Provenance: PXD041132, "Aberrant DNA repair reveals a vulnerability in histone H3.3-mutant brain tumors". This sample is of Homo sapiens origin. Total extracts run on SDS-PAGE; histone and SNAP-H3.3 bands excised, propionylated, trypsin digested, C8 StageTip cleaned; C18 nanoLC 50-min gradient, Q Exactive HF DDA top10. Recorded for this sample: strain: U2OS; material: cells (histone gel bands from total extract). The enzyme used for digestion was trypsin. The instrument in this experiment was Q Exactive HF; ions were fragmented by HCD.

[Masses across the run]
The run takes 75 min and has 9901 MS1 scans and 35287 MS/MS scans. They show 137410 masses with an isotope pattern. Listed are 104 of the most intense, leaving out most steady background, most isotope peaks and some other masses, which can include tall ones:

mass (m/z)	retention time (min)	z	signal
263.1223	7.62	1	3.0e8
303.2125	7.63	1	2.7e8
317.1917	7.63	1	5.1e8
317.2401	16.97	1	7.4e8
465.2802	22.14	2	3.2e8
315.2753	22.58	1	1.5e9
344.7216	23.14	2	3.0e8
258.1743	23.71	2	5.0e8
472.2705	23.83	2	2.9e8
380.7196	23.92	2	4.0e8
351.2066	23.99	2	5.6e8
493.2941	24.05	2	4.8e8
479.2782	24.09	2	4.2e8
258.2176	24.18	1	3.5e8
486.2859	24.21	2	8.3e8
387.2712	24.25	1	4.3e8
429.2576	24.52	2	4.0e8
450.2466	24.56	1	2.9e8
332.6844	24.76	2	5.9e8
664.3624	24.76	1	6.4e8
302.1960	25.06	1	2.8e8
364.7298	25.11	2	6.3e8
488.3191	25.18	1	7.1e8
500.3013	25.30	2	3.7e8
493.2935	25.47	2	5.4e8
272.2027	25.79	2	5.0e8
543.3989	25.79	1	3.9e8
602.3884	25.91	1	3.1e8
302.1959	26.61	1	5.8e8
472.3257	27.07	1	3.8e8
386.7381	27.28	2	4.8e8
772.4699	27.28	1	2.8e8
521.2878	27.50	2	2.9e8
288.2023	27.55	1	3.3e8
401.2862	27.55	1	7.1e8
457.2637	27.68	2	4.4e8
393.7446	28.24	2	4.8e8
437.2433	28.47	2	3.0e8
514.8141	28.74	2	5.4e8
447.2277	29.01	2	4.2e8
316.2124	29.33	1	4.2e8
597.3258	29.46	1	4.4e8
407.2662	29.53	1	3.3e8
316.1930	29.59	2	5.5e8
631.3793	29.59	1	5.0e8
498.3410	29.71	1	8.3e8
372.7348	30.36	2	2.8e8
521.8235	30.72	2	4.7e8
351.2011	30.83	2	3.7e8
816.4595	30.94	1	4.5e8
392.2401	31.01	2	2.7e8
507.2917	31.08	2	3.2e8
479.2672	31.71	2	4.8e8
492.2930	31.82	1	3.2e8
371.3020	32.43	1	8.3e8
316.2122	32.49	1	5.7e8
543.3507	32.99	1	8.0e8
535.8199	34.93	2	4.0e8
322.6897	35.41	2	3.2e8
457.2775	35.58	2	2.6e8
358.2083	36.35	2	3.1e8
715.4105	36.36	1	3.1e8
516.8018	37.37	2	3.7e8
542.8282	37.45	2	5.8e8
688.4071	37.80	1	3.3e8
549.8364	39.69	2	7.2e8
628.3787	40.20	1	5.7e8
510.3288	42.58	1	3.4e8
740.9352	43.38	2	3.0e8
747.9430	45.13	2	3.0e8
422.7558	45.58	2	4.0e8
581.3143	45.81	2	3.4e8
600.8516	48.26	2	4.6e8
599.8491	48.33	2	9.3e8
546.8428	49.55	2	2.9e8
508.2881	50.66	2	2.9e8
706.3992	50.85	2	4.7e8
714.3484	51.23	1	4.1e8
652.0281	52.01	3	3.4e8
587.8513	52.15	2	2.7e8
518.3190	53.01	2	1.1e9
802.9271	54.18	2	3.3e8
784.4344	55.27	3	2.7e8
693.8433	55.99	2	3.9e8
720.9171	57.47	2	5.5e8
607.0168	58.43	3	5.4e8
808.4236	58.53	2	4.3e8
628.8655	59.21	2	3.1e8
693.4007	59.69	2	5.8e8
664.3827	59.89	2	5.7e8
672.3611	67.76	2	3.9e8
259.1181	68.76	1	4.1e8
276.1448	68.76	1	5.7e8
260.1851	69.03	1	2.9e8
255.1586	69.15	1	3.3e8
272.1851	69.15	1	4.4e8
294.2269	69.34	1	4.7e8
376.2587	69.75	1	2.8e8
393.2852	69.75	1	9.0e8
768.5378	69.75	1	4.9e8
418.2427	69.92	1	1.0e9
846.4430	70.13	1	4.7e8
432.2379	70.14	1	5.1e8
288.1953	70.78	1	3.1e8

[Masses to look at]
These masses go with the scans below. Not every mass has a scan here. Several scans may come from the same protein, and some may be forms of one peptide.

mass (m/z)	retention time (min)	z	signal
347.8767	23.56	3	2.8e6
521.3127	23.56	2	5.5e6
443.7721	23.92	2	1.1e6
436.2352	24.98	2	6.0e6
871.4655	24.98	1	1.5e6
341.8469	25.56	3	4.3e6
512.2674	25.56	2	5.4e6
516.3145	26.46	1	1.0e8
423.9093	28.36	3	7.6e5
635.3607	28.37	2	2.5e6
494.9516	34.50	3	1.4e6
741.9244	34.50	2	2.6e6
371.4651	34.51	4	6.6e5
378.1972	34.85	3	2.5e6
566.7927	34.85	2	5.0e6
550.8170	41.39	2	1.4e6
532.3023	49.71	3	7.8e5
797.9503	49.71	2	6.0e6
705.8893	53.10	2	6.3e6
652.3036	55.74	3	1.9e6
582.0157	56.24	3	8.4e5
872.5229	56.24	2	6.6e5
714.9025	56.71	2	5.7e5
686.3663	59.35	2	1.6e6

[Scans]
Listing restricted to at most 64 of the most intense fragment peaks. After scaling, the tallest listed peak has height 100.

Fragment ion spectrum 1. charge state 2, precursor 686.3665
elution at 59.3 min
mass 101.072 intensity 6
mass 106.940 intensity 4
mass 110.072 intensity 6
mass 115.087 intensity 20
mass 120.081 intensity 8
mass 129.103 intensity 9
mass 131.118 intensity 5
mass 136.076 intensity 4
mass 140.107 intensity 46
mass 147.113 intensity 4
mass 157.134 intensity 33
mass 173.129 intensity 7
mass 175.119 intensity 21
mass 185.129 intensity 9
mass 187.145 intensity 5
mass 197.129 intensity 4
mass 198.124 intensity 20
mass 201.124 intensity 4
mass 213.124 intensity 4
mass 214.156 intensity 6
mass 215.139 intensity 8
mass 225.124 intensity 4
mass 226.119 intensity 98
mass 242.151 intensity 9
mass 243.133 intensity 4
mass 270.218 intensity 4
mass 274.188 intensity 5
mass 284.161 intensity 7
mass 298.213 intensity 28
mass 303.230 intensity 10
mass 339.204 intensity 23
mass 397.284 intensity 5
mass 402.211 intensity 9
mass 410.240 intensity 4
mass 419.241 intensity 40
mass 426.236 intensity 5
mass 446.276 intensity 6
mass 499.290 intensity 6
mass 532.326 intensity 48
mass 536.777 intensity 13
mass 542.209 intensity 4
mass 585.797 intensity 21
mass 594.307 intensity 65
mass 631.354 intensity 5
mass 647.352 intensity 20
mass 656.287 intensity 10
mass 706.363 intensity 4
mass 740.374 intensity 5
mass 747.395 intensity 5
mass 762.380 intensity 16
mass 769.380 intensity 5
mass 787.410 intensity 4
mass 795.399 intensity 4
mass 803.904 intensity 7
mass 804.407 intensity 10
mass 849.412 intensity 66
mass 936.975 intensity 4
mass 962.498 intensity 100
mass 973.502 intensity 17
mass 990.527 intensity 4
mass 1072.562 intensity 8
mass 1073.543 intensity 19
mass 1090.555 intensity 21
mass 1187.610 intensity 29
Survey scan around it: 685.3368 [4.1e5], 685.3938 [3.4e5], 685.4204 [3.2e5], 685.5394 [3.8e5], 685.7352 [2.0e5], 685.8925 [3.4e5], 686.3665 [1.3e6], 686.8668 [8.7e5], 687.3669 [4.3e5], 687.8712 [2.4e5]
Identified fragments: 175.119: y(1)+ +R | 419.241: y(3)+ +PF | 532.326: y(4)+ +I | 647.352: y(5)+ +D | 762.380: y(6)+ +D | 849.412: y(7)+ +S | 962.498: y(8)+ +L | 1090.555: y(9)+ +Q | 1187.610: y(10)+ +P | 594.307: y(10)++ | 185.129: b(2)+ +AL | 410.240: b(4)+ +PQ | 402.211: y(3)-NH3+ | 536.777: y(9)-H2O++ | 585.797: y(10)-NH3++ | 157.134: a(2)+ | 173.129: internal LS-CO | 198.124: internal PQ-CO | 201.124: internal LS | 214.156: internal QL-CO | 226.119: internal PQ | 242.151: internal QL | 339.204: internal LPQ | 426.236: internal PQLS | 656.287: internal PQLSDD | 101.072: immonium Q | 120.081: immonium F
Ranked matches:
  ALPQLSDDIPFR - 99%

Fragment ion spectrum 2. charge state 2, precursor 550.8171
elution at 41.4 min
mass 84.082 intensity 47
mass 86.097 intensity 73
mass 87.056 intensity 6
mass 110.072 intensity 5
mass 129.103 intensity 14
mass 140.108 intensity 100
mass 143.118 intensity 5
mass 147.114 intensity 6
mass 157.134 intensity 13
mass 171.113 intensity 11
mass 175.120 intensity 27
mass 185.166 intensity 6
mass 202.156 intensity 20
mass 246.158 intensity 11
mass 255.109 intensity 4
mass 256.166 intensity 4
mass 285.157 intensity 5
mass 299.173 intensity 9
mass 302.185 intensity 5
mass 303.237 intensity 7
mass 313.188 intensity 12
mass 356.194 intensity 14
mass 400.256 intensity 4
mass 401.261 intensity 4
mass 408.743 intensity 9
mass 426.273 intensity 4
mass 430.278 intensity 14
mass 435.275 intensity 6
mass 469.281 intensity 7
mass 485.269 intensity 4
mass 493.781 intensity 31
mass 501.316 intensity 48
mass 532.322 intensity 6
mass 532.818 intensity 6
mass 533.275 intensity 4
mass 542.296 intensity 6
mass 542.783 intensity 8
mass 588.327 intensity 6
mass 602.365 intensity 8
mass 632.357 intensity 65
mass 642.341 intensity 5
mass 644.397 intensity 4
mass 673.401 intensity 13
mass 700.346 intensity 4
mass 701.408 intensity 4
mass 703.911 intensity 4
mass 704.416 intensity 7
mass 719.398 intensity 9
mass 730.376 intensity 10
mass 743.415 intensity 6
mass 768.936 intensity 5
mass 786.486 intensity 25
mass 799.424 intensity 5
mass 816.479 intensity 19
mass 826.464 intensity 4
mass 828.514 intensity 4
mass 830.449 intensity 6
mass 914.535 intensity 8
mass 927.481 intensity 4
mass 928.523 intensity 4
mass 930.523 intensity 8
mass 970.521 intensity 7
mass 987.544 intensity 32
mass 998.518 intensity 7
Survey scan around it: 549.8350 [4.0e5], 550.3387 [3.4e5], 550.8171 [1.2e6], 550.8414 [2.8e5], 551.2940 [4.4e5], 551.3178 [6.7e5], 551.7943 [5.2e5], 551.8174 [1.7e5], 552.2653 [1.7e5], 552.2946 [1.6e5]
Identified fragments: 175.120: y(1)+ +R | 246.158: y(2)+ +A | 430.278: y(3)+ +K[Propionyl] | 501.316: y(4)+ +A | 632.357: y(5)+ +M | 816.479: y(6)+ +K[Propionyl] | 408.743: y(6)++ | 930.523: y(7)+ +N | 987.544: y(8)+ +G | 171.113: b(2)+ +IG | 285.157: b(3)+ +N | 469.281: b(4)+ +K[Propionyl] | 970.521: y(8)-NH3+ | 143.118: a(2)+ | 256.166: internal AK[Propionyl] | 299.173: internal NK[Propionyl] | 356.194: internal GNK[Propionyl] | 86.097: immonium L/I | 87.056: immonium N
Ranked matches:
  IGNK[Propionyl]MAK[Propionyl]AR - 90%

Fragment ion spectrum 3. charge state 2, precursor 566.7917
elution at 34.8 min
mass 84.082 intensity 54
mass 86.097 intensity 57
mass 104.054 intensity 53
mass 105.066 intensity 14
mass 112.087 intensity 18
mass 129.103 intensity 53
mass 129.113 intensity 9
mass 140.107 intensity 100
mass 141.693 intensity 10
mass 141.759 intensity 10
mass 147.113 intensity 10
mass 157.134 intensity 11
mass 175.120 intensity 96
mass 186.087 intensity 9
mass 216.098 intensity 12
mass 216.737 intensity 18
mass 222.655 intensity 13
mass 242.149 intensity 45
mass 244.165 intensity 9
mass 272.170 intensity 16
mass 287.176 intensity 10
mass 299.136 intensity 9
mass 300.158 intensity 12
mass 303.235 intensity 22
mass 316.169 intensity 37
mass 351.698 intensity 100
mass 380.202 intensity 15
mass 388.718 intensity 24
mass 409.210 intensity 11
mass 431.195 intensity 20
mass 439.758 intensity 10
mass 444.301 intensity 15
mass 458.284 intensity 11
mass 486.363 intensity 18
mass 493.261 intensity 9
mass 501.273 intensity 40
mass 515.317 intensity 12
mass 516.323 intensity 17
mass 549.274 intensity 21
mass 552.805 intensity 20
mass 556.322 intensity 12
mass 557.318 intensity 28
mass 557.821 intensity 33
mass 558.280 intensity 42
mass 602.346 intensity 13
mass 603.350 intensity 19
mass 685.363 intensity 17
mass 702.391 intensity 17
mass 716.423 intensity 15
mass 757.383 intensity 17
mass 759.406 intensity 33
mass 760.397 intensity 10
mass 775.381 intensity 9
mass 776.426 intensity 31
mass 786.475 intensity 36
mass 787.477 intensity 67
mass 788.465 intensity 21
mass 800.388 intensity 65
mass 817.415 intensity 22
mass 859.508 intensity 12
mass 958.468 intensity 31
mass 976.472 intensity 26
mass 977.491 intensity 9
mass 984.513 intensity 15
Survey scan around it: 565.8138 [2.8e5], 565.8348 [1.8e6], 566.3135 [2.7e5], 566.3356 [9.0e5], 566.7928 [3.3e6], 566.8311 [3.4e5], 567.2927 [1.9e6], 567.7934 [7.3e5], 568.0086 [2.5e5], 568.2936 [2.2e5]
Identified fragments: 175.120: y(1)+ +R | 444.301: y(3)+ +LR | 287.176: y(4)++ +E | 702.391: y(5)+ +E | 351.698: y(5)++ | 817.415: y(6)+ +D | 409.210: y(6)++ | 501.273: y(7)++ +K[Propionyl] | 316.169: b(2)+ +MK[Propionyl] | 431.195: b(3)+ +D | 958.468: b(7)+ | 556.322: y(4)-NH3+ | 685.363: y(5)-NH3+ | 800.388: y(6)-NH3+ | 984.513: y(7)-NH3+ | 558.280: precursor-NH3++ | 86.097: immonium L/I | 104.054: immonium M | 112.087: immonium R-NH3 | 129.113: immonium R
Ranked matches:
  MK[Propionyl]DEELRR - 90%

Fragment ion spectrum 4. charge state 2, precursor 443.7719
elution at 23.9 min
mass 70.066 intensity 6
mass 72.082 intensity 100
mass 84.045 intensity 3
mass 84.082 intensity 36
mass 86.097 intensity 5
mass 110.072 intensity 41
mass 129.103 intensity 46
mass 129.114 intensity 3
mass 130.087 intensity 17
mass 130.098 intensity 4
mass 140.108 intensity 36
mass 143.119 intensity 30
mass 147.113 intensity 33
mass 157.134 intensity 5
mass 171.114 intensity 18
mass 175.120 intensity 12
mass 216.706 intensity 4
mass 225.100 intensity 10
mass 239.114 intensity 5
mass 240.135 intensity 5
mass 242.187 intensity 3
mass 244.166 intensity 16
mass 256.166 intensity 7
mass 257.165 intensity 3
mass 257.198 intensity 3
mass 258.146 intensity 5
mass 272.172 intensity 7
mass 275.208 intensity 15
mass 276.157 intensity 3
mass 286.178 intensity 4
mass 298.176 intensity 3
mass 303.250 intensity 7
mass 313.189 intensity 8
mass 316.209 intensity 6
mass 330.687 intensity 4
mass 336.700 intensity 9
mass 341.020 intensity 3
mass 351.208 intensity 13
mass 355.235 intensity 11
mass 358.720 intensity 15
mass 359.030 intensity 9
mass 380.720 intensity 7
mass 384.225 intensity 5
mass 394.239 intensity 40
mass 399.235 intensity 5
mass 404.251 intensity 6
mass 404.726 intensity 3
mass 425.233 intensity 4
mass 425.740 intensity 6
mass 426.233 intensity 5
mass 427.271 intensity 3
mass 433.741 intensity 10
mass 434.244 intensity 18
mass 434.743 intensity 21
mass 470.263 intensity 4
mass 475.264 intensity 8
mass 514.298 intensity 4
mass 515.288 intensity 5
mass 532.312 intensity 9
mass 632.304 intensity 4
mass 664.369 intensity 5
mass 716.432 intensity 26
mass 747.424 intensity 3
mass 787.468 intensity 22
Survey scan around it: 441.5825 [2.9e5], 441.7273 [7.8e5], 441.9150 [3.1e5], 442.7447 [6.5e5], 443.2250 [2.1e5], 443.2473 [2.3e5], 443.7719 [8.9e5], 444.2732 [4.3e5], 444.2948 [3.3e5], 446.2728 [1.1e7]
Identified fragments: 147.113: y(1)+ +K | 275.208: y(2)+ +K | 404.251: y(3)+ +E | 532.312: y(4)+ +Q | 716.432: y(5)+ +K[Propionyl] | 358.720: y(5)++ | 787.468: y(6)+ +A | 394.239: y(6)++ | 171.114: b(2)+ +VA | 355.235: b(3)+ +K[Propionyl] | 129.103: y(1)-H2O+ | 130.087: y(1)-NH3+ | 257.198: y(2)-H2O+ | 514.298: y(4)-H2O+ | 515.288: y(4)-NH3+ | 258.146: y(4)-NH3++ | 143.119: a(2)+ | 256.166: internal AK[Propionyl] | 313.189: internal K[Propionyl]Q | 384.225: internal AK[Propionyl]Q | 72.082: immonium V | 84.045: immonium E-H2O | 84.082: immonium K-NH3
Ranked matches:
  VAK[Propionyl]QEKK - 90%

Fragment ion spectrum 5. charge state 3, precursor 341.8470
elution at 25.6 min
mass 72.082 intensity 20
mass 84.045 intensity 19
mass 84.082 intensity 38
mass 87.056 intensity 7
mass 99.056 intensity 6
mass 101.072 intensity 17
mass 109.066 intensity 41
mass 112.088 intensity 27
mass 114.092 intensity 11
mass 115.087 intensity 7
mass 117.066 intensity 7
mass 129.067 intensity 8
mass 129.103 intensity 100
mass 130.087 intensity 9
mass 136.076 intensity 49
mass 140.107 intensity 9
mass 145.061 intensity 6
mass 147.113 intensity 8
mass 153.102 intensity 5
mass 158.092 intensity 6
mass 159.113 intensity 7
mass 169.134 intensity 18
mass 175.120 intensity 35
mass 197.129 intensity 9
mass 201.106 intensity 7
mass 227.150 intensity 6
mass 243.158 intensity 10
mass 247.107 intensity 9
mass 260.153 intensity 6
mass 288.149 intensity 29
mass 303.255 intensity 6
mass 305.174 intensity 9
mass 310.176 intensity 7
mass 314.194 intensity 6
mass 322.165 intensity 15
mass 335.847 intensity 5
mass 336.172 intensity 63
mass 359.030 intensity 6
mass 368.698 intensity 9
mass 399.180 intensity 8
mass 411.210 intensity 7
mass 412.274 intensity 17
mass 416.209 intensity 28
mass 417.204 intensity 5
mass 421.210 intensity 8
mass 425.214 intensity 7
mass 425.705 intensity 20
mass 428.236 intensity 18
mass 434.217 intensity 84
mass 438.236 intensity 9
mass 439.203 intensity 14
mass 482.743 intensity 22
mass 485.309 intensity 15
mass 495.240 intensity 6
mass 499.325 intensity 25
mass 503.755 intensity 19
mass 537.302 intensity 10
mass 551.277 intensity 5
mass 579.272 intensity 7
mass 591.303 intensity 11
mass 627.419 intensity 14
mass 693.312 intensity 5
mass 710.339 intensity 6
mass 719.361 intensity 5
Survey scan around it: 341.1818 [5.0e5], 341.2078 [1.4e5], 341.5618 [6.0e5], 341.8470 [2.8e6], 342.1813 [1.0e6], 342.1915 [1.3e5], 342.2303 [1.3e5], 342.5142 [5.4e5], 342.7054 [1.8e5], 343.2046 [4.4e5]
Identified fragments: 175.120: y(1)+ +R | 368.698: y(5)++ | 434.217: y(6)++ +M | 288.149: b(2)+ +RM | 416.209: b(3)+ +Q | 579.272: b(4)+ +Y | 693.312: b(5)+ +N | 425.214: b(6)++ +R | 158.092: y(1)-NH3+ | 314.194: y(2)-NH3+ | 428.236: y(3)-NH3+ | 591.303: y(4)-NH3+ | 719.361: y(5)-NH3+ | 425.705: y(6)-NH3++ | 399.180: b(3)-NH3+ | 260.153: a(2)+ | 551.277: a(4)+ | 335.847: precursor-H2O+++ | 336.172: precursor-NH3+++ | 84.045: immonium Q-NH3 | 87.056: immonium N | 101.072: immonium Q | 112.088: immonium R-NH3 | 136.076: immonium Y
Ranked matches:
  RMQYNRR - 99%

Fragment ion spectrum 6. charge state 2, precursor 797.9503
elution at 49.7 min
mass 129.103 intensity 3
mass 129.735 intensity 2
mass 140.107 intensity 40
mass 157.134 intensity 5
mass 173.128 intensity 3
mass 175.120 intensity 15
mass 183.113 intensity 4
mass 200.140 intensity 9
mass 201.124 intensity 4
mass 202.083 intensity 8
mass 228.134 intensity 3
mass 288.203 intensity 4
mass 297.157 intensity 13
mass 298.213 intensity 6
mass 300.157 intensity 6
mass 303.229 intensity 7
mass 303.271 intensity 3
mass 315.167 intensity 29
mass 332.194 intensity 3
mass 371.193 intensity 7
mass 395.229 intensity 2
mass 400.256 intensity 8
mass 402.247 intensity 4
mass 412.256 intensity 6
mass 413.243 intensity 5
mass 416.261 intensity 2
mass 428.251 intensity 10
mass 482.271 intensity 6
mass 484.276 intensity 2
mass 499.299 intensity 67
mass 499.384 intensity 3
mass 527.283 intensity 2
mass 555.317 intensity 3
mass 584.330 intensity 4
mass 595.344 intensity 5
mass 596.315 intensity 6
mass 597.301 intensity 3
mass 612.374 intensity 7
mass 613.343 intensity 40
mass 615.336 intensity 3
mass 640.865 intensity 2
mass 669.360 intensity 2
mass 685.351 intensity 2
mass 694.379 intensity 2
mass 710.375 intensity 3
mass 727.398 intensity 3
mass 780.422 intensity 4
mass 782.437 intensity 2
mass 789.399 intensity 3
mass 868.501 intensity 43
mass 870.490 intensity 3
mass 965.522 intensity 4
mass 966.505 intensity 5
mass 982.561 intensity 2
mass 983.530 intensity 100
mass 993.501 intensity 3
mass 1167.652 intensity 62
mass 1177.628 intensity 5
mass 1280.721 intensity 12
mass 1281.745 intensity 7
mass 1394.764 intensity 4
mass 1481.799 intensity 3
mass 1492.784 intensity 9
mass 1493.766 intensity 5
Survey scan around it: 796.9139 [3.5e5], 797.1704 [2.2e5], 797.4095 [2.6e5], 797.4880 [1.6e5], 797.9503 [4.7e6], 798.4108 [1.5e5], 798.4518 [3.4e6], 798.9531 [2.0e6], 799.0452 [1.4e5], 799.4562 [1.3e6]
Identified fragments: 175.120: y(1)+ +R | 288.203: y(2)+ +L | 402.247: y(3)+ +N | 499.299: y(4)+ +P | 613.343: y(5)+ +N | 868.501: y(7)+ +AK[Propionyl] | 983.530: y(8)+ +D | 1167.652: y(9)+ +K[Propionyl] | 584.330: y(9)++ | 1280.721: y(10)+ +L | 640.865: y(10)++ | 1394.764: y(11)+ +N | 1481.799: y(12)+ +S | 201.124: b(2)+ +IS | 315.167: b(3)+ +N | 428.251: b(4)+ +L | 612.374: b(5)+ +K[Propionyl] | 727.398: b(6)+ +D | 982.561: b(8)+ +AK[Propionyl] | 482.271: y(4)-NH3+ | 596.315: y(5)-NH3+ | 966.505: y(8)-NH3+ | 183.113: b(2)-H2O+ | 297.157: b(3)-H2O+ | 595.344: b(5)-NH3+ | 710.375: b(6)-NH3+ | 780.422: b(7)-H2O+ | 965.522: b(8)-NH3+ | 173.128: a(2)+ | 400.256: a(4)+ | 200.140: internal NL-CO | 202.083: internal SN | 228.134: internal NL | 298.213: internal LK[Propionyl] | 300.157: internal K[Propionyl]D | 371.193: internal K[Propionyl]DA | 412.256: internal NLK[Propionyl] | 413.243: internal LK[Propionyl]D | 484.276: internal LK[Propionyl]DA | 527.283: internal NLK[Propionyl]D | 555.317: internal K[Propionyl]DAK[Propionyl]
Ranked matches:
  ISNLK[Propionyl]DAK[Propionyl]NPNLR - 90%

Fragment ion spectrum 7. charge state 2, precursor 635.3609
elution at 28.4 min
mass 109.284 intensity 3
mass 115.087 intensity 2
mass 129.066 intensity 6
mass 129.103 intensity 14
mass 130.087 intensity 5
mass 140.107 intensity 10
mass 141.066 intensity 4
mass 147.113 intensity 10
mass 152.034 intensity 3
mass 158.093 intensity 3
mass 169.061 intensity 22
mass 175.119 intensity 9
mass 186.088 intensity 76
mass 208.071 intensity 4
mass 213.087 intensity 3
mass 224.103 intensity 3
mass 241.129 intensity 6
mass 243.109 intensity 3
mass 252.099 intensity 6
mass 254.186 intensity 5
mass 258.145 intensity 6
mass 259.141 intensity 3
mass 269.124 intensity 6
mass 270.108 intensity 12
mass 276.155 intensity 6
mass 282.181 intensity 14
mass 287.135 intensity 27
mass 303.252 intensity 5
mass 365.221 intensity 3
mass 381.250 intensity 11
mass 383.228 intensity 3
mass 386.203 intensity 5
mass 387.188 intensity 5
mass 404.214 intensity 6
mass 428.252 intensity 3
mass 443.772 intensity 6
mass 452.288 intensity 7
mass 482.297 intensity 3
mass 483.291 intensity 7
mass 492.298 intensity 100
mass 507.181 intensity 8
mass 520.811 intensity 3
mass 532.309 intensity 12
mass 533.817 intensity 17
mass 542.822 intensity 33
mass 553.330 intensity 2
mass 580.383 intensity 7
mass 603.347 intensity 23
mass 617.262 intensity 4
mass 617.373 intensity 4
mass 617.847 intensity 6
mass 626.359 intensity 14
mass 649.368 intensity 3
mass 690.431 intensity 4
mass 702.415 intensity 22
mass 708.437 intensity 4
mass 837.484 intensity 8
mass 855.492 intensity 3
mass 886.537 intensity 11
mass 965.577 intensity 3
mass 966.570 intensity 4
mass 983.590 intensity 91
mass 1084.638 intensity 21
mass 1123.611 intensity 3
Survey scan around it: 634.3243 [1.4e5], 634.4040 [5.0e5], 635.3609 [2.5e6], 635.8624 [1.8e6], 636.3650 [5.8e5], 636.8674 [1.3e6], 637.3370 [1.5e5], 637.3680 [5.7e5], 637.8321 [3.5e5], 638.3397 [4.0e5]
Identified fragments: 147.113: y(1)+ +K | 276.155: y(2)+ +E | 404.214: y(3)+ +Q | 532.309: y(4)+ +K | 603.347: y(5)+ +A | 702.415: y(6)+ +V | 886.537: y(7)+ +K[Propionyl] | 443.772: y(7)++ | 983.590: y(8)+ +P | 492.298: y(8)++ | 1084.638: y(9)+ +T | 542.822: y(9)++ | 186.088: b(2)+ +GQ | 287.135: b(3)+ +T | 1123.611: b(10)+ | 129.103: y(1)-H2O+ | 130.087: y(1)-NH3+ | 258.145: y(2)-H2O+ | 386.203: y(3)-H2O+ | 387.188: y(3)-NH3+ | 965.577: y(8)-H2O+ | 966.570: y(8)-NH3+ | 483.291: y(8)-H2O++ | 533.817: y(9)-H2O++ | 169.061: b(2)-NH3+ | 269.124: b(3)-H2O+ | 270.108: b(3)-NH3+ | 649.368: b(6)-H2O+ | 158.093: a(2)+ | 259.141: a(3)+ | 626.359: precursor-H2O++ | 254.186: internal PK[Propionyl]-CO | 282.181: internal PK[Propionyl] | 365.221: internal TPK[Propionyl]-H2O | 381.250: internal PK[Propionyl]V | 383.228: internal TPK[Propionyl] | 452.288: internal PK[Propionyl]VA | 482.297: internal TPK[Propionyl]V | 580.383: internal PK[Propionyl]VAK | 708.437: internal PK[Propionyl]VAKQ
Ranked matches:
  GQTPK[Propionyl]VAKQEK - 90%

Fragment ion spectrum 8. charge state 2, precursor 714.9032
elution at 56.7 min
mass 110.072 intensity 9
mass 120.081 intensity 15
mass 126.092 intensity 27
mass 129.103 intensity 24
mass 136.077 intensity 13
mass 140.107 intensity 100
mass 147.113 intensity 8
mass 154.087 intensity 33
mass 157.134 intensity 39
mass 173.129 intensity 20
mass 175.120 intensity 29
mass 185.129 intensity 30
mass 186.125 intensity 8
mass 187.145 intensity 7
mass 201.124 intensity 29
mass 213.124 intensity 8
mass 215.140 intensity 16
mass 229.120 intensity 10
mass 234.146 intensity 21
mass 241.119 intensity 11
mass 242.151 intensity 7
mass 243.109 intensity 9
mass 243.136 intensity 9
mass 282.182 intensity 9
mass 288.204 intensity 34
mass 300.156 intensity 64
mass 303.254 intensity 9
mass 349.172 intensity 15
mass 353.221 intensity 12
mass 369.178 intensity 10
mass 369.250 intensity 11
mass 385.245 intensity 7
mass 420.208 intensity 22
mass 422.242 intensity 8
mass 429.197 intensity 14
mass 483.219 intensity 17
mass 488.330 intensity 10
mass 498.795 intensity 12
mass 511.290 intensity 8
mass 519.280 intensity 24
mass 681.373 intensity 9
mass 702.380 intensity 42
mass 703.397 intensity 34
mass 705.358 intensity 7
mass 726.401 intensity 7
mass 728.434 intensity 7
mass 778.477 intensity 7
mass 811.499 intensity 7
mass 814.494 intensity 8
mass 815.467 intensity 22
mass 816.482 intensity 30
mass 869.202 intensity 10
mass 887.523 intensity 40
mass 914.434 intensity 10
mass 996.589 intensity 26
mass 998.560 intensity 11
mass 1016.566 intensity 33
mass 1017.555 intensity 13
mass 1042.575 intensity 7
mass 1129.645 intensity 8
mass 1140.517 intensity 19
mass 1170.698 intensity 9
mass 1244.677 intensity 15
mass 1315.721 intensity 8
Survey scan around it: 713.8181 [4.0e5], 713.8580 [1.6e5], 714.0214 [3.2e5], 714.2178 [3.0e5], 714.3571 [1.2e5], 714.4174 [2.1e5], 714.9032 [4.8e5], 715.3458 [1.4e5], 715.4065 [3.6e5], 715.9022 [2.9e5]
Identified fragments: 147.113: y(1)+ +K | 234.146: y(2)+ +S | 349.172: y(3)+ +D | 420.208: y(4)+ +A | 519.280: y(5)+ +V | 703.397: y(6)+ +K[Propionyl] | 816.482: y(7)+ +L | 887.523: y(8)+ +A | 1016.566: y(9)+ +E | 1129.645: y(10)+ +L | 1244.677: y(11)+ +D | 1315.721: y(12)+ +A | 185.129: b(2)+ +LA | 300.156: b(3)+ +D | 726.401: b(7)+ | 129.103: y(1)-H2O+ | 998.560: y(9)-H2O+ | 157.134: a(2)+ | 369.250: internal ALK[Propionyl] | 429.197: internal ADLE
Ranked matches:
  LADLEALK[Propionyl]VADSK - 90%

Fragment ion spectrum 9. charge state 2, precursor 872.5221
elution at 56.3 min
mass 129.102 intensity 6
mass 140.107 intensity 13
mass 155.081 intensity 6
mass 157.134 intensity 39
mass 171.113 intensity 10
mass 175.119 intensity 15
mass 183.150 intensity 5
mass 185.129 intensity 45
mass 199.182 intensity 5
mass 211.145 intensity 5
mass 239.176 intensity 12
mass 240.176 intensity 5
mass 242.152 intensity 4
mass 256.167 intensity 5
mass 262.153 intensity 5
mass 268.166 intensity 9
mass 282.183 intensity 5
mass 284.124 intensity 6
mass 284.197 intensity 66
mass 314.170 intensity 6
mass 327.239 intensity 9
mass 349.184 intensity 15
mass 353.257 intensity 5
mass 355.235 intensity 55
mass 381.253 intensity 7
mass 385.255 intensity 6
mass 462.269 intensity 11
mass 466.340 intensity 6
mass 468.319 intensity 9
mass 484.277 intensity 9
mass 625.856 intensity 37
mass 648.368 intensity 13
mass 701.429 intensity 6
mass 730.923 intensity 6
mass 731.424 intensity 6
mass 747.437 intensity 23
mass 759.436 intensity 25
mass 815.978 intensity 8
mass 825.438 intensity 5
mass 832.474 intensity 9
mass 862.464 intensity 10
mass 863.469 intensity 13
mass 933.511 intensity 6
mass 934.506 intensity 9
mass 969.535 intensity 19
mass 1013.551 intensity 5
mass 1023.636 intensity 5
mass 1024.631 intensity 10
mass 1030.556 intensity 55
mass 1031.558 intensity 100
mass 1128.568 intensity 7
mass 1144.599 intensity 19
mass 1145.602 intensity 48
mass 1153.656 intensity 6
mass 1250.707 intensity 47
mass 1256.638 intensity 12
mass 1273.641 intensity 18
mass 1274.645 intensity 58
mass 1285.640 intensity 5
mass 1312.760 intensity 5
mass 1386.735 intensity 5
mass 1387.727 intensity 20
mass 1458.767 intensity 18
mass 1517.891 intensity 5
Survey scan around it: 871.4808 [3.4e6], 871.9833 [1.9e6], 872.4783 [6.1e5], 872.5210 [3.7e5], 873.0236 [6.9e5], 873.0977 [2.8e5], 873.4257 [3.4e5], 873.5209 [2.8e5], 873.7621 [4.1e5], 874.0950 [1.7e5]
Identified fragments: 175.119: y(1)+ +R | 701.429: y(5)+ | 832.474: y(6)+ +M | 969.535: y(7)+ +H | 1153.656: y(8)+ +K[Propionyl] | 1250.707: y(9)+ +P | 625.856: y(9)++ | 730.923: y(11)++ +PL | 759.436: y(12)++ +G | 815.978: y(13)++ +L | 284.197: b(3)+ +ILG | 381.253: b(4)+ +P | 199.182: a(2)+ | 353.257: a(4)+ | 268.166: internal LGP | 731.424: y(11)++ iso1
Ranked matches:
  ILGPLPK[Propionyl]HMIQK[Propionyl]TR - 90%

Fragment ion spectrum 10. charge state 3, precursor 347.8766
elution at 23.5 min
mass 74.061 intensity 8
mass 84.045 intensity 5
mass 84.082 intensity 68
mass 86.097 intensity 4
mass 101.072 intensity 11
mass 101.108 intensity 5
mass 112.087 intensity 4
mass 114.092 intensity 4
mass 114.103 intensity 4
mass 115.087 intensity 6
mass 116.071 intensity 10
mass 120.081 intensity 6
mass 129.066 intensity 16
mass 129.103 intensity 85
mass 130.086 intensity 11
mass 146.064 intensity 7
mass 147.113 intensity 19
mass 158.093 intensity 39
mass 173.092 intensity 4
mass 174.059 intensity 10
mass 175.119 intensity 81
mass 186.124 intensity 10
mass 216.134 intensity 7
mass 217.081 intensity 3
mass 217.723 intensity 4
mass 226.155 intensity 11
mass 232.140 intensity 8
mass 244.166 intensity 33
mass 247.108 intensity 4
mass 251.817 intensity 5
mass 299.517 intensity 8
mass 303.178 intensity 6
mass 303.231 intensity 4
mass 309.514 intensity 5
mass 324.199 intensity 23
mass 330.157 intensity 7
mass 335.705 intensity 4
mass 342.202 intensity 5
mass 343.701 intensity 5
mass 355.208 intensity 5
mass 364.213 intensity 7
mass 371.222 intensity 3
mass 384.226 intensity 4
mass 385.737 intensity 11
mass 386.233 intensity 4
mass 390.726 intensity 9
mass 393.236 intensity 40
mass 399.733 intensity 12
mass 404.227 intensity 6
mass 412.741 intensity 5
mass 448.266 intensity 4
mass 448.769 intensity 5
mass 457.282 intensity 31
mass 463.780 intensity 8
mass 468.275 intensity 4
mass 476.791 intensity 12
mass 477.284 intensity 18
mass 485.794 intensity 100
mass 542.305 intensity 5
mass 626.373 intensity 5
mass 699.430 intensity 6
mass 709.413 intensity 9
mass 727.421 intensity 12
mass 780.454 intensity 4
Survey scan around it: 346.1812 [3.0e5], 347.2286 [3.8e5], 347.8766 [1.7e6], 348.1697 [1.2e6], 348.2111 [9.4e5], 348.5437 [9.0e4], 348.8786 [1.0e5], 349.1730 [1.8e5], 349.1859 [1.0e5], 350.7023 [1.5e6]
Identified fragments: 147.113: y(1)+ +K | 74.061: y(1)++ | 244.166: y(2)+ +P | 343.701: y(6)++ | 393.236: y(7)++ +V | 457.282: y(8)++ +K | 485.794: y(9)++ +G | 324.199: y(9)+++ | 129.066: b(2)+ +AG | 399.733: b(8)++ | 129.103: y(1)-H2O+ | 130.086: y(1)-NH3+ | 226.155: y(2)-H2O+ | 384.226: y(7)-H2O++ | 448.769: y(8)-NH3++ | 476.791: y(9)-H2O++ | 477.284: y(9)-NH3++ | 120.081: b(3)-H2O++ | 780.454: b(8)-H2O+ | 390.726: b(8)-H2O++ | 101.072: a(2)+ | 342.202: precursor-NH3+++ | 84.045: immonium Q-NH3 | 84.082: immonium K-NH3 | 101.108: immonium K | 112.087: immonium R-NH3
Ranked matches:
  AGKVRGQTPK - 99%

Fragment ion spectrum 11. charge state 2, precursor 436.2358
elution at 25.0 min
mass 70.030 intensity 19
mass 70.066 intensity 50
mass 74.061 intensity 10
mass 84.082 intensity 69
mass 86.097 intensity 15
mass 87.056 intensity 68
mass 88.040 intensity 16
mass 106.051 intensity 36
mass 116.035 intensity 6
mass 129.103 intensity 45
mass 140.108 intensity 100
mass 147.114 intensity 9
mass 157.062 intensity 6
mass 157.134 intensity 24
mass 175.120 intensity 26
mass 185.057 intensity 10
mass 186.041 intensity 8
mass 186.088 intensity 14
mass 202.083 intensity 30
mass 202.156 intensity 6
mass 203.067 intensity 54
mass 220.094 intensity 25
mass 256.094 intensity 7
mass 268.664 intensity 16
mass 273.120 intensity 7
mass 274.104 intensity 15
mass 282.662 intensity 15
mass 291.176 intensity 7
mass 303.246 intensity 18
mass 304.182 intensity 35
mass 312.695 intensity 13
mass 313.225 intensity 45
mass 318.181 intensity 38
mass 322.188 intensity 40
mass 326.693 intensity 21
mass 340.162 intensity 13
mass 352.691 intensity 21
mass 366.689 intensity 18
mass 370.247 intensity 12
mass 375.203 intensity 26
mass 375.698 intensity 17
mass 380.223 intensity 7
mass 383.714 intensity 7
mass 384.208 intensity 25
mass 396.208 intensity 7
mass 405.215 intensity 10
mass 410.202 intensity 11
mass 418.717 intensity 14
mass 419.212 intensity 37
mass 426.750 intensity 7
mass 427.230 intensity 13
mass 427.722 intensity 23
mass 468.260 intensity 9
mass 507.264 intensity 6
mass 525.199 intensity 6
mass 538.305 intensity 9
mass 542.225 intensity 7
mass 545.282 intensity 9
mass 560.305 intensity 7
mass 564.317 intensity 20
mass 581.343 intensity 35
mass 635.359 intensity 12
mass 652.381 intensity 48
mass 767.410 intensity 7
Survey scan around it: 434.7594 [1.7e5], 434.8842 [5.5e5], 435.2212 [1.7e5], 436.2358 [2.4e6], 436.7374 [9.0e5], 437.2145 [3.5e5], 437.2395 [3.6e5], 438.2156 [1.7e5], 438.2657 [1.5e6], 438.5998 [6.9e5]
Identified fragments: 106.051: y(1)+ +S | 220.094: y(2)+ +N | 313.225: b(2)+ +KK[Propionyl] | 370.247: b(3)+ +G | 581.343: b(5)+ +PN | 291.176: b(5)++ | 652.381: b(6)+ +A | 326.693: b(6)++ | 383.714: b(7)++ +N | 88.040: y(1)-H2O+ | 202.083: y(2)-H2O+ | 203.067: y(2)-NH3+ | 273.120: y(3)-H2O+ | 274.104: y(3)-NH3+ | 542.225: y(6)-NH3+ | 564.317: b(5)-NH3+ | 282.662: b(5)-NH3++ | 635.359: b(6)-NH3+ | 318.181: b(6)-NH3++ | 375.203: b(7)-NH3++ | 427.230: precursor-H2O++ | 427.722: precursor-NH3++ | 186.088: internal NA | 340.162: internal GPNA | 70.066: immonium P | 84.082: immonium K-NH3 | 87.056: immonium N
Ranked matches:
  KK[Propionyl]GPNANS - 85%
  K[Propionyl]KGPNANS - 5%

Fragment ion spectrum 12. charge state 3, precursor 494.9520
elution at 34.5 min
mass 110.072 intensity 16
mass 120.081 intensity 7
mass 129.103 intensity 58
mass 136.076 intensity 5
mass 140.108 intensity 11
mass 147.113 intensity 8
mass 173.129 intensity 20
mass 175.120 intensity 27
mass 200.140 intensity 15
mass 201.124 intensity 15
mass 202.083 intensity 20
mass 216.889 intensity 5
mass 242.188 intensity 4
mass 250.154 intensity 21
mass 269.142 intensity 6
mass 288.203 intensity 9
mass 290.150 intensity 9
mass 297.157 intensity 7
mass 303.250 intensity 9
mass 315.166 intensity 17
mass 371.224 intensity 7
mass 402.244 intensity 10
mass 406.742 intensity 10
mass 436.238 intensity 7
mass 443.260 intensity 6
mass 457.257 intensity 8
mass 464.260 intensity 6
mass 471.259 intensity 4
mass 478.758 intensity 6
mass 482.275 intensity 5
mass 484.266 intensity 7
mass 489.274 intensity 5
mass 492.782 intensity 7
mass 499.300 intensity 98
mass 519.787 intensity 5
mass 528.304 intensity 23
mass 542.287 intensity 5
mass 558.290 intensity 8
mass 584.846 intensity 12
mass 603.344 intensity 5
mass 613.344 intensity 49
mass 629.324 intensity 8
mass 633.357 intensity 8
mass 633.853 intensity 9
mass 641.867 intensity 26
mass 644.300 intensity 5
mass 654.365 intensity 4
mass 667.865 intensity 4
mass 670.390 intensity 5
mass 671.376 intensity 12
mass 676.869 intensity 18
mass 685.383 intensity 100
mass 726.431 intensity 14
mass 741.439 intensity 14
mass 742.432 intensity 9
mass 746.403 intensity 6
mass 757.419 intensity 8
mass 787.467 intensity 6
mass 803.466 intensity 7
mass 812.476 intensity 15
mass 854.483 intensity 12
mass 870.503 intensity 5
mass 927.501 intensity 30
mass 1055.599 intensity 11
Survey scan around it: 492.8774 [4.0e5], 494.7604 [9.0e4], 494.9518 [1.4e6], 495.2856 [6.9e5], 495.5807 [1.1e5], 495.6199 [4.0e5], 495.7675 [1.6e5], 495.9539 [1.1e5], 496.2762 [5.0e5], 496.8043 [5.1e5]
Compared with scan 6, this peptide measures about 112.05 Da lighter. Recurring here: scan 6's b(2)+, b(3)+, y(1)+, y(2)+, y(3)+, y(4)+ and y(5)+. Moved by the same mass, divided by the ion's charge: that scan's b(8)+ to 870.503, y(9)+ to 1055.599, y(9)++ to 528.304, y(10)++ to 584.846.
Identified fragments: 175.120: y(1)+ +R | 288.203: y(2)+ +L | 402.244: y(3)+ +N | 499.300: y(4)+ +P | 250.154: y(4)++ | 613.344: y(5)+ +N | 741.439: y(6)+ +K | 371.224: y(6)++ | 812.476: y(7)+ +A | 406.742: y(7)++ | 927.501: y(8)+ +D | 464.260: y(8)++ | 1055.599: y(9)+ +K | 528.304: y(9)++ | 584.846: y(10)++ +L | 641.867: y(11)++ +N | 685.383: y(12)++ +S | 457.257: y(12)+++ | 201.124: b(2)+ +IS | 315.166: b(3)+ +N | 671.376: b(6)+ +LKD | 870.503: b(8)+ +AK | 492.782: b(9)++ +N | 482.275: y(4)-NH3+ | 519.787: y(9)-NH3++ | 633.357: y(11)-NH3++ | 676.869: y(12)-NH3++ | 297.157: b(3)-H2O+ | 484.266: b(9)-NH3++ | 173.129: a(2)+ | 489.274: precursor-NH3+++ | 200.140: internal AK | 202.083: internal SN | 242.188: internal LK | 443.260: internal SNLK | 471.259: internal NLKD | 633.853: y(11)-NH3++ iso1
Ranked matches:
  ISNLKDAKNPNLR - 99%

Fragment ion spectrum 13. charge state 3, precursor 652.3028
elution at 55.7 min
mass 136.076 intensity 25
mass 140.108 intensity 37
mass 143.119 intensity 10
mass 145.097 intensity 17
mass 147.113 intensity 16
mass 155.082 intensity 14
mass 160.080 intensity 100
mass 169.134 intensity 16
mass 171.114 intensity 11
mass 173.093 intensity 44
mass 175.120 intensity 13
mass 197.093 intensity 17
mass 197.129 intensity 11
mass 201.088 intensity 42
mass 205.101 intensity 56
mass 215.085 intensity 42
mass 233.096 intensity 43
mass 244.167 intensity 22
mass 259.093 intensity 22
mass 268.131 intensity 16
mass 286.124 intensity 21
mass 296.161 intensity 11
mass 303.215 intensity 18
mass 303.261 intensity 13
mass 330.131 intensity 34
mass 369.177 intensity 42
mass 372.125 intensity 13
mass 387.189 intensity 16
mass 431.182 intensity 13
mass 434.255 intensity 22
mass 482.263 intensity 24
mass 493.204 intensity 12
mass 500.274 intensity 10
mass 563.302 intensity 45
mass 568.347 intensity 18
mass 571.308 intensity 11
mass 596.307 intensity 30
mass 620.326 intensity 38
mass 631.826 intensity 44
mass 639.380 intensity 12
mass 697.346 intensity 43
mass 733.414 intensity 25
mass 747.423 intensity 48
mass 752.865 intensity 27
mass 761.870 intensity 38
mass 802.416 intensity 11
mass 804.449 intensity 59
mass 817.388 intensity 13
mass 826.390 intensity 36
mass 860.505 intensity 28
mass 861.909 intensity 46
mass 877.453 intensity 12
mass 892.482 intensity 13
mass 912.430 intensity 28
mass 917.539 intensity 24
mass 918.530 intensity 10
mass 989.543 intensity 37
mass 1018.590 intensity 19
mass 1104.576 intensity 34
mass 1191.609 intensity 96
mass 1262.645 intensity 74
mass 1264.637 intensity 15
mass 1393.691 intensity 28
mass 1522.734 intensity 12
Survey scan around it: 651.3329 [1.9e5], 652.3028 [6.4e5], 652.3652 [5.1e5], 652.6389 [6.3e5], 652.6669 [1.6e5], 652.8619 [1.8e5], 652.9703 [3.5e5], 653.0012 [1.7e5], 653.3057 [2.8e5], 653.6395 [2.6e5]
Identified fragments: 147.113: y(1)+ +K | 303.215: y(2)+ +R | 434.255: y(3)+ +M | 563.302: y(4)+ +E | 747.423: y(5)+ +K[Propionyl] | 860.505: y(6)+ +L | 989.543: y(7)+ +E | 1104.576: y(8)+ +D | 1191.609: y(9)+ +S | 596.307: y(9)++ | 1262.645: y(10)+ +A | 631.826: y(10)++ | 1393.691: y(11)+ +M | 697.346: y(11)++ | 1522.734: y(12)+ +E | 761.870: y(12)++ | 826.390: y(13)++ +E | 861.909: y(14)++ +A | 912.430: y(15)++ +T | 233.096: b(2)+ +MT | 752.865: y(12)-H2O++ | 817.388: y(13)-H2O++ | 215.085: b(2)-H2O+ | 286.124: b(3)-H2O+ | 205.101: a(2)+ | 145.097: internal TA-CO | 155.082: internal TA-H2O | 173.093: internal TA | 201.088: internal AE | 259.093: internal EE | 330.131: internal AEE | 431.182: internal TAEE
Ranked matches:
  MTAEEMASDELK[Propionyl]EMRK - 90%

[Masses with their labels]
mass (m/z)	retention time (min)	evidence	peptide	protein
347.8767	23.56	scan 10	AGKVRGQTPK	FAU
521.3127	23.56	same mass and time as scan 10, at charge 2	AGKVRGQTPK	FAU
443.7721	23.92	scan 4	VAK[Propionyl]QEKK	FAU
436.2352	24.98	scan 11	KK[Propionyl]GPNANS (site uncertain)	FAU
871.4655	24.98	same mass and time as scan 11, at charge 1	KK[Propionyl]GPNANS (site uncertain)	FAU
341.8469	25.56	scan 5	RMQYNRR	FAU
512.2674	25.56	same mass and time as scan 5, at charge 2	RMQYNRR	FAU
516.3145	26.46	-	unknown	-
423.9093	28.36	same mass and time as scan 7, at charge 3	GQTPK[Propionyl]VAKQEK	FAU
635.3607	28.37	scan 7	GQTPK[Propionyl]VAKQEK	FAU
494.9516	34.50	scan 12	ISNLKDAKNPNLR	TCEA1
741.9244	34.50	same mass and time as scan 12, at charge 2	ISNLKDAKNPNLR	TCEA1
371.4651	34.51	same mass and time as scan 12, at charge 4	ISNLKDAKNPNLR	TCEA1
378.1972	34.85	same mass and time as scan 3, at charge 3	MK[Propionyl]DEELRR	SEPTIN5
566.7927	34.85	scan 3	MK[Propionyl]DEELRR	SEPTIN5
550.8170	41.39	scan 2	IGNK[Propionyl]MAK[Propionyl]AR	SEPTIN11
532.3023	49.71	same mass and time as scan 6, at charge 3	ISNLK[Propionyl]DAK[Propionyl]NPNLR	TCEA1
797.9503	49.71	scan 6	ISNLK[Propionyl]DAK[Propionyl]NPNLR	TCEA1
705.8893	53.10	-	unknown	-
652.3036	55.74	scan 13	MTAEEMASDELK[Propionyl]EMRK	TCEA1
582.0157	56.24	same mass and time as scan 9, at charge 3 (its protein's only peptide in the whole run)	ILGPLPK[Propionyl]HMIQK[Propionyl]TR	CLK1 (rests on one peptide)
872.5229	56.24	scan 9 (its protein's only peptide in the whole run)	ILGPLPK[Propionyl]HMIQK[Propionyl]TR	CLK1 (rests on one peptide)
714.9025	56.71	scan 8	LADLEALK[Propionyl]VADSK	RNASEH2A
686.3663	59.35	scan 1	ALPQLSDDIPFR	ERLEC1

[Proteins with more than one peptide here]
- Scans 4, 5, 7, 10 and 11: 5 peptides of Ubiquitin-like FUBI-ribosomal protein eS30 fusion protein (FAU, P62861). These scans cover residues 83-99, 109-115 and 126-133 of its 133 residues.
- Scans 6, 12 and 13: 2 peptides of Transcription elongation factor A protein 1 (TCEA1, P23193). These scans cover residues 195-207 and 223-238 of its 301 residues.